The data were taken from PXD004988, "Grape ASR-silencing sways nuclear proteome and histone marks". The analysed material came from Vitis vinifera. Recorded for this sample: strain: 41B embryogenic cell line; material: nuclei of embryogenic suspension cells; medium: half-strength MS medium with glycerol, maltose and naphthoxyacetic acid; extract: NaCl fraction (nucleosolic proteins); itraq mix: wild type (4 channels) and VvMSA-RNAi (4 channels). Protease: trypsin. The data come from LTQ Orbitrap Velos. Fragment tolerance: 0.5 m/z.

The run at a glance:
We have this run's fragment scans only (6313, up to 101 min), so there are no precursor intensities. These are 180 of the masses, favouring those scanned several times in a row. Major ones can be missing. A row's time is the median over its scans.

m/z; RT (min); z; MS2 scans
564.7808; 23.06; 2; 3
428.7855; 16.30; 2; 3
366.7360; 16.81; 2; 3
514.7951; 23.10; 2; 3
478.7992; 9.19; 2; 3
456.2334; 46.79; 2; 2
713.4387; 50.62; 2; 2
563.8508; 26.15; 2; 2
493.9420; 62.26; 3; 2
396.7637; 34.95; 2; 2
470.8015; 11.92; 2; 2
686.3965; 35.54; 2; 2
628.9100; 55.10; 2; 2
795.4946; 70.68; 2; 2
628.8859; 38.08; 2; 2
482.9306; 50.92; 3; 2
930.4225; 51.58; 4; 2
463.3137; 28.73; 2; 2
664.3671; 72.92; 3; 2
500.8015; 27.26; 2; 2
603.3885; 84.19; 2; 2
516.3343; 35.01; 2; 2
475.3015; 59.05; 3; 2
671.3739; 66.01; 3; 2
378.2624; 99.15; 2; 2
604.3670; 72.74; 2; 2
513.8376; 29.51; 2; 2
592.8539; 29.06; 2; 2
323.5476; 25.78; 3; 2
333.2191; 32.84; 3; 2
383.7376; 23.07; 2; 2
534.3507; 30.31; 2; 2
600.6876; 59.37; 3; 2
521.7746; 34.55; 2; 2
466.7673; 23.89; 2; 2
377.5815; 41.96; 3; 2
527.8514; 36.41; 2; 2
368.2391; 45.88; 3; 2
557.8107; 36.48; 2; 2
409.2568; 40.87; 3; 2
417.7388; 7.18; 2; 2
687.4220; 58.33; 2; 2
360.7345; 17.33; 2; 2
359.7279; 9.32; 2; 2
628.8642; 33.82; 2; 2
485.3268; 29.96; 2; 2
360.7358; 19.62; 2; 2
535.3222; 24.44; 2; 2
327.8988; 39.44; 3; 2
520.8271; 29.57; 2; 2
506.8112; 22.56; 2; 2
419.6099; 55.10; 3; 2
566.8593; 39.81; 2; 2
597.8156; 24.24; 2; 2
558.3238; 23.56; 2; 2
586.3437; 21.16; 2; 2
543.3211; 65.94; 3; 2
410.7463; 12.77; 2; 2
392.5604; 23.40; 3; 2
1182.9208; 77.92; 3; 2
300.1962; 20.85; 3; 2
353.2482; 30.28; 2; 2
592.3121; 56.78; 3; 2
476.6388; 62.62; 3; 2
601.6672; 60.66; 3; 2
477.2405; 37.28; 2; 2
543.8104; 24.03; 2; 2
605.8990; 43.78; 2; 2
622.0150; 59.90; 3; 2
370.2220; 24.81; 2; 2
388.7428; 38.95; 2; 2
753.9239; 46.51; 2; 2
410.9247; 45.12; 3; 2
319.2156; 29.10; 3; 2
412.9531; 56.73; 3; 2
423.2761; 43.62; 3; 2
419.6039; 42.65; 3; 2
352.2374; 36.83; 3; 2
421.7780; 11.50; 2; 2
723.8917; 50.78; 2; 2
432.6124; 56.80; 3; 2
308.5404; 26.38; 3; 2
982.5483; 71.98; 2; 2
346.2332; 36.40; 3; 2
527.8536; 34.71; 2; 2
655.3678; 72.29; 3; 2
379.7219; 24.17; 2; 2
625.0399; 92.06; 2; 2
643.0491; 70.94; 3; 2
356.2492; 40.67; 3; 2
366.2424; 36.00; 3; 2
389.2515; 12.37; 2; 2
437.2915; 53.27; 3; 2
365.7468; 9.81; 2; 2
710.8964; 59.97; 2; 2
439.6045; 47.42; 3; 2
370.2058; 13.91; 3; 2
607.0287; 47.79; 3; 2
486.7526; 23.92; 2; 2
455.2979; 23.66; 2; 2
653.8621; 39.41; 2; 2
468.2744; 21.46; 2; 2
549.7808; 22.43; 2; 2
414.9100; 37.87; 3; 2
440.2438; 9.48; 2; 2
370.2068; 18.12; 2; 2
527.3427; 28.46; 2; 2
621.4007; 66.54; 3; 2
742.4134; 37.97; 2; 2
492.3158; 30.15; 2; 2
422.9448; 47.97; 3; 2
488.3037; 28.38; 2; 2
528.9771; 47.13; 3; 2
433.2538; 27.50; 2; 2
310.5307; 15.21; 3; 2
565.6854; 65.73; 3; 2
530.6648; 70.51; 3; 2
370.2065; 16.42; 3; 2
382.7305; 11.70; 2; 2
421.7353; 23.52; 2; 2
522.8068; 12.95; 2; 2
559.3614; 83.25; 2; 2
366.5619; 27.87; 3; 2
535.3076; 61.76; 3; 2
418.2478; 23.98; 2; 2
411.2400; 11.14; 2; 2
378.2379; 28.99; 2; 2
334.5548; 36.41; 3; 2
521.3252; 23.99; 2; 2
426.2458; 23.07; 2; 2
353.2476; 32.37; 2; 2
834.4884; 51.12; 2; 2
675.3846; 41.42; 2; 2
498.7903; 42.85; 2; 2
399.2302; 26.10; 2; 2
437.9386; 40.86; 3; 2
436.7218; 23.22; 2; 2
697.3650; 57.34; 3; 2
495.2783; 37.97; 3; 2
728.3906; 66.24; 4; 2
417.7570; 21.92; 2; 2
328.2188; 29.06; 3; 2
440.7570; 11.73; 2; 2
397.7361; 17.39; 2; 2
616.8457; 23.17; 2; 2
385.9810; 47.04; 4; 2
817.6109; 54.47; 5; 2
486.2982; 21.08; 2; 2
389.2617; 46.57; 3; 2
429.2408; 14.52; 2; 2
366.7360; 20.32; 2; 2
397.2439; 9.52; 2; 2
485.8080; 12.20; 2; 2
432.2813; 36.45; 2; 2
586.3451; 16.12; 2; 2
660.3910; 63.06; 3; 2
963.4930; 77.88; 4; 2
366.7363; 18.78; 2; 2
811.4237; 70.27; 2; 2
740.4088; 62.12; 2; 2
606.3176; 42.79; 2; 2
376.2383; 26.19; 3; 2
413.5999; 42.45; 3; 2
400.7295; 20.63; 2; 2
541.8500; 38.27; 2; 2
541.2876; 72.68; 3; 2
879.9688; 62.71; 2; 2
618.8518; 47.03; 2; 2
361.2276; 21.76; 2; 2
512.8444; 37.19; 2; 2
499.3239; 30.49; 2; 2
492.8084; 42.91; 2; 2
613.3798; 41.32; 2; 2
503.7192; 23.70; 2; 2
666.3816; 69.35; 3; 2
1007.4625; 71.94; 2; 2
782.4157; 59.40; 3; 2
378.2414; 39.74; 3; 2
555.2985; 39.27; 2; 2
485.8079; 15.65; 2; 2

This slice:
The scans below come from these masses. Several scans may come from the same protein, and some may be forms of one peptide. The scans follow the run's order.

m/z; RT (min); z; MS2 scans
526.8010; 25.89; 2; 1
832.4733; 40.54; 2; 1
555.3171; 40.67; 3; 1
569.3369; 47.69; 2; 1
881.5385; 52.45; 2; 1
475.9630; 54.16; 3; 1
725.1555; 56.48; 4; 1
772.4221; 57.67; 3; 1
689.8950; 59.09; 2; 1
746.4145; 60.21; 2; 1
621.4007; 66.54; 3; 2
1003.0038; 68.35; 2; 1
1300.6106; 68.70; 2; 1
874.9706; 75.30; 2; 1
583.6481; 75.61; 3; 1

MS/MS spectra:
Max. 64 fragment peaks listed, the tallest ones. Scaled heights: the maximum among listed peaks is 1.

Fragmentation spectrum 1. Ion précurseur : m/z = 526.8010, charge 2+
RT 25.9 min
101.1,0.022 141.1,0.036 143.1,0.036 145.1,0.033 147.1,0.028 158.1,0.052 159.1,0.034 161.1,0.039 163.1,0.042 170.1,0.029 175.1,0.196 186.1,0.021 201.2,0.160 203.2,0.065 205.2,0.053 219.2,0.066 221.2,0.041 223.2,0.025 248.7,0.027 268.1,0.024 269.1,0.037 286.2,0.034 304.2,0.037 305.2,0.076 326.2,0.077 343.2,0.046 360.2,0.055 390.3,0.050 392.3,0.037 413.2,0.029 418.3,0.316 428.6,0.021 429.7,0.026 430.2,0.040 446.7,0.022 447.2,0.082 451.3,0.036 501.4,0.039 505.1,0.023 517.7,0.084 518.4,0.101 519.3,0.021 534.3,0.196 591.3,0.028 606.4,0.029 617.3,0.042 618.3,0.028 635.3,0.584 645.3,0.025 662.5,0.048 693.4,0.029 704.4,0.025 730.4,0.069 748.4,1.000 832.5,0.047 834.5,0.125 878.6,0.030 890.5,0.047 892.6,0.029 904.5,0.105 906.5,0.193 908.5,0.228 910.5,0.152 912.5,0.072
First choice: [+304.2054]-ITSSGQR
Assignment confidence: good, 95%
Peak labels:
mz,ion
158.1,y1-NH3+
175.1,y1+
286.2,y2-NH3+
343.2,y3-NH3+
360.2,y3+
390.3,a1+
418.3,b1+
430.2,y4-NH3+
447.2,y4+
501.4,b2-H2O+
517.7,precursor-H2O++
534.3,y5+
606.4,b3+
617.3,y6-H2O+
635.3,y6+
693.4,b4+
878.6,b6+

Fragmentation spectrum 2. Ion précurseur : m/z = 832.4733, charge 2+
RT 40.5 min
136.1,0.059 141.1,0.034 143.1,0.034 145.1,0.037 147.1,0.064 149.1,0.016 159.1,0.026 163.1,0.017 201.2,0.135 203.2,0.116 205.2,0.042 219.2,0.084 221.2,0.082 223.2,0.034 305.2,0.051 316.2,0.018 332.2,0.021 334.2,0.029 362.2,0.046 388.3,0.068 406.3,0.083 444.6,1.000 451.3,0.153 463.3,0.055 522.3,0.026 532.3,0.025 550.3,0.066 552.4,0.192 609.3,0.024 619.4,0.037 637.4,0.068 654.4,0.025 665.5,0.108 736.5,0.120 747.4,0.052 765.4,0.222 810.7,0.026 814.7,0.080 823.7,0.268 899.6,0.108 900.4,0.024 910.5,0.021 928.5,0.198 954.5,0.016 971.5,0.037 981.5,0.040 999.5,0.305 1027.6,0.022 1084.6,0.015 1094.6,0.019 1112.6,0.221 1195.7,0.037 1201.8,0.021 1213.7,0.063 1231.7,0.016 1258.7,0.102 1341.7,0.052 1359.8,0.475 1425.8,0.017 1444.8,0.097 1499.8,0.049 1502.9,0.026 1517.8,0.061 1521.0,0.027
First choice: [+304.2054]-TGSSQYAITK[+304.2054]
Assignment confidence: firm, 99%
Peak labels:
mz,ion
136.1,Y immonium
406.3,b1+
451.3,y1+
463.3,b2+
522.3,a3+
532.3,b3-H2O+
550.3,b3+
552.4,y2+
609.3,a4+
619.4,b4-H2O+
637.4,b4+
665.5,y3+
736.5,y4+
747.4,b5-H2O+
765.4,b5+
823.7,precursor-H2O++
899.6,y5+
910.5,b6-H2O+
928.5,b6+
971.5,a7+
981.5,b7-H2O+
999.5,b7+
1027.6,y6+
1094.6,b8-H2O+
1112.6,b8+
1195.7,b9-H2O+
1201.8,y8+
1213.7,b9+
1258.7,y9+

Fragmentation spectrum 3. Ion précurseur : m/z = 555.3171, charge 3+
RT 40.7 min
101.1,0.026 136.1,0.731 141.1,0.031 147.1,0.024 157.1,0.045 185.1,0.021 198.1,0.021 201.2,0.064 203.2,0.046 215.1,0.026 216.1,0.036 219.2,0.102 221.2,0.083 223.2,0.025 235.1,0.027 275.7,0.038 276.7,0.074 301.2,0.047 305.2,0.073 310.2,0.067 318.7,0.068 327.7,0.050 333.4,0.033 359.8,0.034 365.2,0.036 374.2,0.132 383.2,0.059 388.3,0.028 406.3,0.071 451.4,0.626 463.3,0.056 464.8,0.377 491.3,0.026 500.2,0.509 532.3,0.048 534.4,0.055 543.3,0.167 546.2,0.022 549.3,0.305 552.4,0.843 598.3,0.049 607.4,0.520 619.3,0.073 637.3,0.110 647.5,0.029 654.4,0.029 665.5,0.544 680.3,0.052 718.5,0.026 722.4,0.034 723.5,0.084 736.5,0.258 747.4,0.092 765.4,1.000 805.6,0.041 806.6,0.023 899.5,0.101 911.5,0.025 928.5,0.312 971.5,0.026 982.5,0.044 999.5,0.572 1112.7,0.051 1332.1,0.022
Same neutral mass as scan 2, in a different charge state and at about the same time. The peaks in common include scan 2's b6+, b7+, b8+, y1+, y2+, y3+, y4+ and y5+.
First choice: [+304.2054]-TGSSQYAITK[+304.2054]
Assignment confidence: firm, 99%
Peak labels:
mz,ion
136.1,Y immonium
276.7,y2++
333.4,y3++
374.2,b5-H2O++
383.2,b5++
406.3,b1+
451.4,y1+
463.3,b2+
464.8,b6++
491.3,b7-H2O++
500.2,b7++
532.3,b3-H2O+
534.4,y2-H2O+
549.3,precursor-H2O+++
552.4,y2+
607.4,b9++
619.3,b4-H2O+
637.3,b4+
647.5,y3-H2O+
665.5,y3+
718.5,y4-H2O+
736.5,y4+
747.4,b5-H2O+
765.4,b5+
899.5,y5+
911.5,b6-NH3+
928.5,b6+
982.5,b7-NH3+
999.5,b7+
1112.7,b8+

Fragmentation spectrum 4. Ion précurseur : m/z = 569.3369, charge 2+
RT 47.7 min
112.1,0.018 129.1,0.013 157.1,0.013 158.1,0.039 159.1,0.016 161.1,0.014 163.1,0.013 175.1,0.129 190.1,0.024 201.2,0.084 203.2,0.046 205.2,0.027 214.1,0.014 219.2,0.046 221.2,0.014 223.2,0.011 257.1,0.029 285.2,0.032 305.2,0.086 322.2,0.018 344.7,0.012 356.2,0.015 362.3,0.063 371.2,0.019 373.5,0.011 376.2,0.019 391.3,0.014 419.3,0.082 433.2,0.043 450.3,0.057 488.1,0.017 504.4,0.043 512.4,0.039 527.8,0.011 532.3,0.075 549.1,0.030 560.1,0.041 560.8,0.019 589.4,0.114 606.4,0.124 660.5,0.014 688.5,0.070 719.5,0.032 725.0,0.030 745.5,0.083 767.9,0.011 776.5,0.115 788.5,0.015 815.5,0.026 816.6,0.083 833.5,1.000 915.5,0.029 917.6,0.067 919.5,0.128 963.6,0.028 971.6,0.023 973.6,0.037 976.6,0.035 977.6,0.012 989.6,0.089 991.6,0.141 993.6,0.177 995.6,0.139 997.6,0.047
First choice: [+304.2054]-GGIGVGAFR
Assignment confidence: firm, 99%
Peak labels:
mz,ion
158.1,y1-NH3+
175.1,y1+
305.2,y2-NH3+
322.2,y2+
362.3,b1+
419.3,b2+
433.2,y4-NH3+
450.3,y4+
504.4,a3+
589.4,b4+
606.4,y6+
688.5,b5+
719.5,y7+
745.5,b6+
776.5,y8+
816.6,b7+
963.6,b8+

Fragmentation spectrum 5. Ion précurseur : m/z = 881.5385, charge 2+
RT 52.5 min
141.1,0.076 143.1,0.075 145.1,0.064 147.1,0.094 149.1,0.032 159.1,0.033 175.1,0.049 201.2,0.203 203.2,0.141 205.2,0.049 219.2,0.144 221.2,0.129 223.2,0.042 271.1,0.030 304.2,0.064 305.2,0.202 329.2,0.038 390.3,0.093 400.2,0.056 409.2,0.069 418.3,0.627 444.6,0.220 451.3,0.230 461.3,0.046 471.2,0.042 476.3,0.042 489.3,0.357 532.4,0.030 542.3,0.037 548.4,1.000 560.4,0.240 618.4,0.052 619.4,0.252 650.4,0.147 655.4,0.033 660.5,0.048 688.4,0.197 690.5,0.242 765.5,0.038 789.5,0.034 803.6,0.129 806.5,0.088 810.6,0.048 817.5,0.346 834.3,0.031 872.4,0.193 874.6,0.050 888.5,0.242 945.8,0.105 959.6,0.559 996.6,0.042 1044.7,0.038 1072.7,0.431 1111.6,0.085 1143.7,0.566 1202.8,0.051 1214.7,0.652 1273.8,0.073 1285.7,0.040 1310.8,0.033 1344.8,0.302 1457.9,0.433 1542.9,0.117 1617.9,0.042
First choice: [+304.2054]-LAAQEAALAAPK[+304.2054]
Assignment confidence: firm, 99%
Peak labels:
mz,ion
390.3,a1+
418.3,b1+
451.3,y1+
461.3,a2+
471.2,b2-H2O+
489.3,b2+
532.4,a3+
542.3,b3-H2O+
548.4,y2+
560.4,b3+
619.4,y3+
660.5,a4+
688.4,b4+
690.5,y4+
789.5,a5+
803.6,y5+
817.5,b5+
872.4,precursor-H2O++
874.6,y6+
888.5,b6+
945.8,y7+
959.6,b7+
1044.7,a8+
1072.7,b8+
1143.7,b9+
1202.8,y9+
1214.7,b10+
1273.8,y10+
1344.8,y11+

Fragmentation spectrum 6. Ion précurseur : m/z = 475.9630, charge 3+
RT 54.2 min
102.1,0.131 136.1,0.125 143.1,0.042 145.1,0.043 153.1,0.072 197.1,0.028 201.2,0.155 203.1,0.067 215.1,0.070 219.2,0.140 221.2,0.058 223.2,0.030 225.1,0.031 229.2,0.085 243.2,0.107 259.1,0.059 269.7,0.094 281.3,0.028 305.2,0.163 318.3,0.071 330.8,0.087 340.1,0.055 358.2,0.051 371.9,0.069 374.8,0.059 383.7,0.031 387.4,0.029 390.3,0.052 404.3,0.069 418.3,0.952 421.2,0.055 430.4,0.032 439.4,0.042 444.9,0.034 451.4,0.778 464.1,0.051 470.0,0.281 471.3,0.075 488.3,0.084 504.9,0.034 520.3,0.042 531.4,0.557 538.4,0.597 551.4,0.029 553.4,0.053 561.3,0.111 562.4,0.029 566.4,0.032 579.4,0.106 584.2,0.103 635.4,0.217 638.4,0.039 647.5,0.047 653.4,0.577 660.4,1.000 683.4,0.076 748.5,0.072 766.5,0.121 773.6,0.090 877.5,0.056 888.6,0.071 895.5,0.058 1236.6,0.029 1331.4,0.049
First choice: [+304.2054]-IIELDSK[+304.2054]
Assignment confidence: firm, 98%
Peak labels:
mz,ion
269.7,y2++
330.8,b3++
374.8,y4-H2O++
383.7,y4++
387.4,b4++
390.3,a1+
418.3,b1+
439.4,y5-H2O++
444.9,b5++
451.4,y1+
470.0,precursor-H2O+++
488.3,b6++
504.9,y6++
520.3,y2-H2O+
531.4,b2+
538.4,y2+
635.4,y3-H2O+
653.4,y3+
660.4,b3+
748.5,y4-H2O+
766.5,y4+
773.6,b4+
877.5,y5-H2O+
888.6,b5+
895.5,y5+

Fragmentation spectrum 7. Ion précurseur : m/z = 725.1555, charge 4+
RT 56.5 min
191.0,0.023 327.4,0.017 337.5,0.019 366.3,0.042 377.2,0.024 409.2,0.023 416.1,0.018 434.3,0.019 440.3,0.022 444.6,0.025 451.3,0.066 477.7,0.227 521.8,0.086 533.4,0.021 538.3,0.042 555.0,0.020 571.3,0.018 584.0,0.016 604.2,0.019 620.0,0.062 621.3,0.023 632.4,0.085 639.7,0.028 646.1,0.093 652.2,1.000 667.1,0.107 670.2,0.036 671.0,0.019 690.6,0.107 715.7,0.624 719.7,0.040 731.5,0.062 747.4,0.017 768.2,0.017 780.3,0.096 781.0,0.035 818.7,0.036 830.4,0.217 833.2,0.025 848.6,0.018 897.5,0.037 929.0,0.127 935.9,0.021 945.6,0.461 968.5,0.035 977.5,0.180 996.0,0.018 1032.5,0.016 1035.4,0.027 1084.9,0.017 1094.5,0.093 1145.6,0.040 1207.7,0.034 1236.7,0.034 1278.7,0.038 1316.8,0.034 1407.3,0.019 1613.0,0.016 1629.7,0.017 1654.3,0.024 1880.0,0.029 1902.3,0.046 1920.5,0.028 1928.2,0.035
First choice: [+304.2054]-VEVVVDPPVTEPPVENQTGRK[+304.2054]
Assignment confidence: good, 90%
Peak labels:
mz,ion
366.3,b4++
451.3,y1+
477.7,y10+++
521.8,b7++
533.4,b2+
632.4,b3+
646.1,y15-H2O+++ or y15-NH3+++
667.1,y9++
715.7,y10++
731.5,b4+
780.3,y11++
830.4,y12++ or b5+
945.6,b6+

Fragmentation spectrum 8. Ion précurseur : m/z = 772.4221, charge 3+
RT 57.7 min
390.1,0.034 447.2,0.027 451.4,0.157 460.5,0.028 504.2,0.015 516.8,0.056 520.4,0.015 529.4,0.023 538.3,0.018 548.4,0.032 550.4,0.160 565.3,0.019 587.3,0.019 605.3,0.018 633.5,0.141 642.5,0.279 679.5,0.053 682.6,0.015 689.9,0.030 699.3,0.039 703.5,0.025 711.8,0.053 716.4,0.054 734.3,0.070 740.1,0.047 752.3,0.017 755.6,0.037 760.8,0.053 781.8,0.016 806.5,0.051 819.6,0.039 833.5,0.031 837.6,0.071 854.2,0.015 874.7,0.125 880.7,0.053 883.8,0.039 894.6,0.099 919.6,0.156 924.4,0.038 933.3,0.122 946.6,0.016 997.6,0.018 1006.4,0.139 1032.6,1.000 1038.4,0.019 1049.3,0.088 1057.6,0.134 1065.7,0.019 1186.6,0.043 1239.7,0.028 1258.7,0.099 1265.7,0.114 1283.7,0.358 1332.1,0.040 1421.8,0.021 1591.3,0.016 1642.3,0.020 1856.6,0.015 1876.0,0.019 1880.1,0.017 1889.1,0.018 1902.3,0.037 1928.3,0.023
First choice: [+304.2054]-EGDTVLLPEYGGTEVK[+304.2054]
Assignment confidence: firm, 99%
Peak labels:
mz,ion
451.4,y1+
516.8,b7++
529.4,y7++
550.4,y2+
633.5,y9-H2O++
642.5,y9++
679.5,y3+
689.9,y10-H2O++
740.1,b11++
755.6,y11++
806.5,b5+
837.6,y5+
874.7,b14-H2O++
894.6,y6+
919.6,b6+
933.3,b15++ or y15-NH3++
1032.6,b7+
1057.6,y7+
1186.6,y8+
1258.7,b9+
1265.7,y9-H2O+
1283.7,y9+
1421.8,b10+

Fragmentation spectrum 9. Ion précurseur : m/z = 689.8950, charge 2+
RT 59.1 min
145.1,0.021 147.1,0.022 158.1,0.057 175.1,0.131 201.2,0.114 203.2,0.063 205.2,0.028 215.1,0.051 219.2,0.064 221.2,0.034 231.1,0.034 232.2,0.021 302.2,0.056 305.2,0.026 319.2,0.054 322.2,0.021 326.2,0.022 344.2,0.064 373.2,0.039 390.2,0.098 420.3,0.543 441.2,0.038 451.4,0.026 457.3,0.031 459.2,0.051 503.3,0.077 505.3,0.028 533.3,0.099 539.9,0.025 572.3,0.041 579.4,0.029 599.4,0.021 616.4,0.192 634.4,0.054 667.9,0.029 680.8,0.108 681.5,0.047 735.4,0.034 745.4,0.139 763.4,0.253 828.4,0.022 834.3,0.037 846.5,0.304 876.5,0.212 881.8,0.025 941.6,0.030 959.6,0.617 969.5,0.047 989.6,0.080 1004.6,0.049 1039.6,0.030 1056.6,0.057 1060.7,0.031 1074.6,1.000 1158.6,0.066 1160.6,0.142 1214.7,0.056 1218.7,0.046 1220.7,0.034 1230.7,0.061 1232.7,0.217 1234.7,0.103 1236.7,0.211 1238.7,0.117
First choice: [+304.2054]-DITELIASGR
Assignment confidence: firm, 99%
Peak labels:
mz,ion
158.1,y1-NH3+
175.1,y1+
215.1,y2-NH3+
232.2,y2+
302.2,y3-NH3+
319.2,y3+
390.2,y4+
420.3,b1+
503.3,y5+
505.3,a2+
533.3,b2+
599.4,y6-NH3+
616.4,y6+ or b3-H2O+
634.4,b3+
680.8,precursor-H2O++
735.4,a4+
745.4,y7+ or b4-H2O+
763.4,b4+
828.4,y8-H2O+
846.5,y8+
876.5,b5+
941.6,y9-H2O+
959.6,y9+
989.6,b6+
1060.7,b7+

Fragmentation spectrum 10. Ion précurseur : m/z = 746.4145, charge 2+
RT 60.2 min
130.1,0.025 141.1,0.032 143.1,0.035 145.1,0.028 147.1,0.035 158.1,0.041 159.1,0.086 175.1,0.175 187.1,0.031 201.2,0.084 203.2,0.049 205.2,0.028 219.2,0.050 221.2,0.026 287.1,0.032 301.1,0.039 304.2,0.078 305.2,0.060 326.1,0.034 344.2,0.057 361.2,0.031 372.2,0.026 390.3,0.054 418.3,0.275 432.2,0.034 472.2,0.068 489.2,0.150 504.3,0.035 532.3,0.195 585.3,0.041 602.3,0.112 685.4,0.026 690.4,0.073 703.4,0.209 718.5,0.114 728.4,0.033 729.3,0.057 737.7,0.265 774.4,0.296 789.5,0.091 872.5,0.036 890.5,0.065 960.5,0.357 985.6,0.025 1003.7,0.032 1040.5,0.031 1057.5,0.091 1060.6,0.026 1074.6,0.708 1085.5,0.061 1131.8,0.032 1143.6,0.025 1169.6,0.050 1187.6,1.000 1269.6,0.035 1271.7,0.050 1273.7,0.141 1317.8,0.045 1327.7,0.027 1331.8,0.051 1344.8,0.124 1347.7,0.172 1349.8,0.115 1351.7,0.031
First choice: [+304.2054]-LNWATLGAGER
Assignment confidence: firm, 99%
Peak labels:
mz,ion
158.1,y1-NH3+
159.1,W immonium
175.1,y1+
287.1,y2-NH3+
304.2,y2+
344.2,y3-NH3+
361.2,y3+
390.3,a1+
418.3,b1+
432.2,y4+
472.2,y5-NH3+
489.2,y5+
504.3,a2+
532.3,b2+
585.3,y6-NH3+
602.3,y6+
685.4,y7-H2O+
690.4,a3+
703.4,y7+
718.5,b3+
737.7,precursor-H2O++
774.4,y8+
789.5,b4+
872.5,b5-H2O+
890.5,b5+
960.5,y9+
985.6,b6-H2O+
1003.7,b6+
1057.5,y10-NH3+
1060.6,b7+
1074.6,y10+
1131.8,b8+
1317.8,b10+

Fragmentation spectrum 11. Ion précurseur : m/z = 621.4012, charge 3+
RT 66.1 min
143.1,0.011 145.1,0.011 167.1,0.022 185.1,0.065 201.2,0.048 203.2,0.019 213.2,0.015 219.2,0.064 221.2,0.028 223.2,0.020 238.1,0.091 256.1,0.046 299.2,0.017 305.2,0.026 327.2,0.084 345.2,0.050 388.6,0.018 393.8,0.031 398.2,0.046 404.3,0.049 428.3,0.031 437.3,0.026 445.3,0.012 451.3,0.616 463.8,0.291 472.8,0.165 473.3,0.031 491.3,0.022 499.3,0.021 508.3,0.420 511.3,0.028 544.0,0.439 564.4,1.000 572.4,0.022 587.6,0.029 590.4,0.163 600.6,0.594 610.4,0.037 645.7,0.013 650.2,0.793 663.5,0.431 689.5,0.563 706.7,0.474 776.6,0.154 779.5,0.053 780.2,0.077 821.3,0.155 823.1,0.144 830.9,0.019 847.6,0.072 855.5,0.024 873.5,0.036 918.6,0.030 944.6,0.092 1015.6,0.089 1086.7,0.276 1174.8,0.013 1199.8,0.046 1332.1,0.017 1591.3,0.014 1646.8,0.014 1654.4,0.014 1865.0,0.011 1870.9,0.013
First choice: [+304.2054]-VSVVPSAAALVIK[+304.2054]
Assignment confidence: firm, 99%
Peak labels:
mz,ion
345.2,b4++
393.8,b5++
404.3,b1+
428.3,b6-H2O++
437.3,b6++
451.3,y1+
463.8,b7-H2O++
472.8,b7++
491.3,b2+
499.3,b8-H2O++
508.3,b8++
544.0,b9++
564.4,y2+
572.4,b3-H2O+
587.6,y9++
590.4,b3+
600.6,b10++
650.2,b11++
663.5,y3+
689.5,b4+
706.7,b12++
776.6,y4+
847.6,y5+
855.5,b6-H2O+
873.5,b6+
918.6,y6+
944.6,b7+
1015.6,b8+
1086.7,b9+
1199.8,b10+

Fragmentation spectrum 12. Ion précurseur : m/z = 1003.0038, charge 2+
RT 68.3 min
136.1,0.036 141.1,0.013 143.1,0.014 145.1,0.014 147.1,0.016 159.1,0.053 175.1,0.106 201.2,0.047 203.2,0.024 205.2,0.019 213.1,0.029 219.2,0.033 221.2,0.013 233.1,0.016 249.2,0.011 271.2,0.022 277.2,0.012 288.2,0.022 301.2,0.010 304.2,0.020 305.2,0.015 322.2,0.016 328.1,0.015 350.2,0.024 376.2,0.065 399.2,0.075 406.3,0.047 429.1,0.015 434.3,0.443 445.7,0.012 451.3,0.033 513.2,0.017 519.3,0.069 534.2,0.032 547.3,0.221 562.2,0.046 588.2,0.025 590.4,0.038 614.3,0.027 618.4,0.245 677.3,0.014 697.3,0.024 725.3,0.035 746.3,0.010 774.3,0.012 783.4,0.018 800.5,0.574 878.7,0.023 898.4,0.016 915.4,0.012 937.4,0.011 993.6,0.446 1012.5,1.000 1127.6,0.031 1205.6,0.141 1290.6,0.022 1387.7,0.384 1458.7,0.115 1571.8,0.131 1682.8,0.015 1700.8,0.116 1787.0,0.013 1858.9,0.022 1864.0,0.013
First choice: [+304.2054]-ELAPYDPDWYYIR
Assignment confidence: firm, 99%
Peak labels:
mz,ion
136.1,Y immonium
159.1,W immonium
175.1,y1+
271.2,y2-NH3+
288.2,y2+
406.3,a1+
434.3,b1+
451.3,y3+
519.3,a2+
547.3,b2+
590.4,a3+
614.3,y4+
618.4,b3+
697.3,b4-H2O+
800.5,y5+
878.7,b5+
993.6,b6+
1012.5,y7+
1127.6,y8+
1205.6,b8+
1290.6,y9+
1387.7,y10+
1458.7,y11+
1571.8,y12+
1700.8,b11-NH3+

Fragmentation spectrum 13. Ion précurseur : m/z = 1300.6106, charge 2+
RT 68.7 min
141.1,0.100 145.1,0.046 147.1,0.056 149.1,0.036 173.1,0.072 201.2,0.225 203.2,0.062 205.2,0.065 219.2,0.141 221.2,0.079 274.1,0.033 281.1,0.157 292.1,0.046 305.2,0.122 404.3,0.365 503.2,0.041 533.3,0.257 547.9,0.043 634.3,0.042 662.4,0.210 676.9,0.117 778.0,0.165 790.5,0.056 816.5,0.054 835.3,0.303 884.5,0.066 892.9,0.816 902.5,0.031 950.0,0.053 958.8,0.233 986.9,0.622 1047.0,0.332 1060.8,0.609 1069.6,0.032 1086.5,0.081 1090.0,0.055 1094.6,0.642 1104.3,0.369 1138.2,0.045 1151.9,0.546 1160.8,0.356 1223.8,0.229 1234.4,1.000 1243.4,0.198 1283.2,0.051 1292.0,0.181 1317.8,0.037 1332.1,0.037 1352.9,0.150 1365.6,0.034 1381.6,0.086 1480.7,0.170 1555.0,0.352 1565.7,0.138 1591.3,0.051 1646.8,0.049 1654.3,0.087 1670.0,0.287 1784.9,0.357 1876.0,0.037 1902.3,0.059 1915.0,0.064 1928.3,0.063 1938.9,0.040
First choice: [+304.2054]-VEEK[+304.2054]EESDDDMGFSLFD
Assignment confidence: firm, 99%
Peak labels:
mz,ion
281.1,y2+
404.3,b1+
533.3,b2+
634.3,a3+
662.4,b3+
778.0,b8++
816.5,y7+
835.3,b9++
892.9,b10++
958.8,b11++
986.9,b12++
1060.8,b13++
1090.0,y16-H2O++
1094.6,b4+
1104.3,b14++
1160.8,b15++
1223.8,b5+
1234.4,b16++
1292.0,precursor-H2O++
1352.9,b6+
1555.0,b8+
1670.0,b9+
1784.9,b10+
1938.9,y14+

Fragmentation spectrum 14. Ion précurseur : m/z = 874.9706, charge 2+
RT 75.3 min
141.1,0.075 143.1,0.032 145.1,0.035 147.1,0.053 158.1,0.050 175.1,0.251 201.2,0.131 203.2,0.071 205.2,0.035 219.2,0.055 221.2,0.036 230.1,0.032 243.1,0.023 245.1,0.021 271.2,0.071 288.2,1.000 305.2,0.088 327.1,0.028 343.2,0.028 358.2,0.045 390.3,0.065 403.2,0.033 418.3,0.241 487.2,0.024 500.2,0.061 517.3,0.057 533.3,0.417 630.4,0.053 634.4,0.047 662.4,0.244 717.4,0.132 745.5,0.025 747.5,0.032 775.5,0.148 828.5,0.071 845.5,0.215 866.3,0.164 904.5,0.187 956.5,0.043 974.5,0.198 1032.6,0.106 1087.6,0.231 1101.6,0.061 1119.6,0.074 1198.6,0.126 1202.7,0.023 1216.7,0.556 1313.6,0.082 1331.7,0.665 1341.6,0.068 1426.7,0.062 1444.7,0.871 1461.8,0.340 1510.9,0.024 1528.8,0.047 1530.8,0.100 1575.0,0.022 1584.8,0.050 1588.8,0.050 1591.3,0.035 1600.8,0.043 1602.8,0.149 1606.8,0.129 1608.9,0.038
First choice: [+304.2054]-IDELEQSINDLR
Assignment confidence: firm, 99%
Peak labels:
mz,ion
158.1,y1-NH3+
175.1,y1+
271.2,y2-NH3+
288.2,y2+
390.3,a1+
403.2,y3+
418.3,b1+
500.2,y4-NH3+
517.3,y4+
533.3,b2+
630.4,y5+
634.4,a3+
662.4,b3+
717.4,y6+
747.5,a4+
775.5,b4+
828.5,y7-NH3+
845.5,y7+
866.3,precursor-H2O++
904.5,b5+
956.5,y8-H2O+
974.5,y8+
1032.6,b6+
1087.6,y9+
1101.6,b7-H2O+
1119.6,b7+
1198.6,y10-H2O+
1216.7,y10+
1313.6,y11-H2O+
1331.7,y11+
1444.7,b10-NH3+
1461.8,b10+
1575.0,b11+

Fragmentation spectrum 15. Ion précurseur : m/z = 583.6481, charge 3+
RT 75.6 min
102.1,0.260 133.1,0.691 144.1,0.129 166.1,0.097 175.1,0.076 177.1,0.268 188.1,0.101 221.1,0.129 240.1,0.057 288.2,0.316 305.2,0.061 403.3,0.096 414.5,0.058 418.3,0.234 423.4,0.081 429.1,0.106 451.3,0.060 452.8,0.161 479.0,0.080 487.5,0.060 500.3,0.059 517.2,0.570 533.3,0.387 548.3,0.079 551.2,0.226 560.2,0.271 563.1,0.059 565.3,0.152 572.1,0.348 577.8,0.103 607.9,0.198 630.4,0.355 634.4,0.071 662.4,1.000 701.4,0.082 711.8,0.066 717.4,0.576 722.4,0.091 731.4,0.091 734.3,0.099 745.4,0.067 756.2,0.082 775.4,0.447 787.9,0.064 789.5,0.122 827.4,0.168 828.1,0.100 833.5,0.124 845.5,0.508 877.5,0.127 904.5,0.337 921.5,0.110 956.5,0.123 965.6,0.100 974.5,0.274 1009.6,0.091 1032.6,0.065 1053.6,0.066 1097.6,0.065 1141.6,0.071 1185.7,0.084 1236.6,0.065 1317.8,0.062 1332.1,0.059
The same neutral mass as scan 14, at another charge and at about the same time. Shared peaks include scan 14's y1+, y2+, y3+, y4+, y5+, y6+, y7+ and y8+.
First choice: [+304.2054]-IDELEQSINDLR
Assignment confidence: firm, 99%
Peak labels:
mz,ion
175.1,y1+
288.2,y2+
403.3,y3+
414.5,y7-H2O++
418.3,b1+
423.4,y7++
452.8,b5++
479.0,y8-H2O++
500.3,y4-NH3+
517.2,y4+
533.3,b2+
551.2,b7-H2O++
560.2,b7++
577.8,precursor-H2O+++
607.9,b8-H2O++
630.4,y5+
634.4,a3+
662.4,b3+
717.4,y6+
722.4,b10-H2O++
731.4,b10++
775.4,b4+
787.9,b11++
827.4,y7-H2O+
845.5,y7+
904.5,b5+
956.5,y8-H2O+
974.5,y8+
1032.6,b6+

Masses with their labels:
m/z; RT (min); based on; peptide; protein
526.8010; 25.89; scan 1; [+304.2054]-ITSSGQR; 40S ribosomal protein S19-3 (A0ABY9DNP1)
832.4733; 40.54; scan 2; [+304.2054]-TGSSQYAITK[+304.2054]; Histone H1.2 (A0A438D0P6)
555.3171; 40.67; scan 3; [+304.2054]-TGSSQYAITK[+304.2054]; Histone H1.2 (A0A438D0P6)
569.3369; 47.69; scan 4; [+304.2054]-GGIGVGAFR; 40S ribosomal protein S19-3 (A0ABY9DNP1)
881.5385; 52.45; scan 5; [+304.2054]-LAAQEAALAAPK[+304.2054]; Uncharacterized protein (D7T9S3)
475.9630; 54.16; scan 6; [+304.2054]-IIELDSK[+304.2054]; 40S ribosomal protein S19-3 (A0ABY9DNP1)
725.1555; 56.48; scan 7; [+304.2054]-VEVVVDPPVTEPPVENQTGRK[+304.2054]; Histone H1.2 (A0A438D0P6)
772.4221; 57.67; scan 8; [+304.2054]-EGDTVLLPEYGGTEVK[+304.2054]; 10 kDa chaperonin, mitochondrial (A0ABY9CE79)
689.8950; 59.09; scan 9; [+304.2054]-DITELIASGR; Uncharacterized protein (A0ABY9CE56)
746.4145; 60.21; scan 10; [+304.2054]-LNWATLGAGER; RRM domain-containing protein (F6HEJ3)
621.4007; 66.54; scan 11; [+304.2054]-VSVVPSAAALVIK[+304.2054]; 60S ribosomal protein L12 (A0A438DTD6)
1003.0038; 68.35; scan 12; [+304.2054]-ELAPYDPDWYYIR; 40S ribosomal protein S19-3 (A0ABY9DNP1)
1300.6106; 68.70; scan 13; [+304.2054]-VEEK[+304.2054]EESDDDMGFSLFD; Uncharacterized protein (A0ABY9CE56)
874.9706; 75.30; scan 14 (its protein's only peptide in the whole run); [+304.2054]-IDELEQSINDLR; Heat shock factor-binding protein 1 (A0ABY9BVI1) (rests on one peptide)
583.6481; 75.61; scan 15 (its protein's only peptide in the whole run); [+304.2054]-IDELEQSINDLR; Heat shock factor-binding protein 1 (A0ABY9BVI1) (rests on one peptide)

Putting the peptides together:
- Scans 1, 4, 6 and 12: 4 peptides of 40S ribosomal protein S19-3 (VitviT2T_026232, A0ABY9DNP1). These scans cover residues 45-57, 69-77, 113-119 and 124-130 of its 143 residues.
- Scans 2, 3 and 7: 2 peptides of Histone H1.2 (VvCHDh000203_3, A0A438D0P6). These scans cover residues 11-31 and 65-74 of its 305 residues.
- Scans 9 and 13: 2 peptides of Uncharacterized protein (VitviT2T_012566, A0ABY9CE56). These scans cover residues 106-115 and 154-170 of its 170 residues.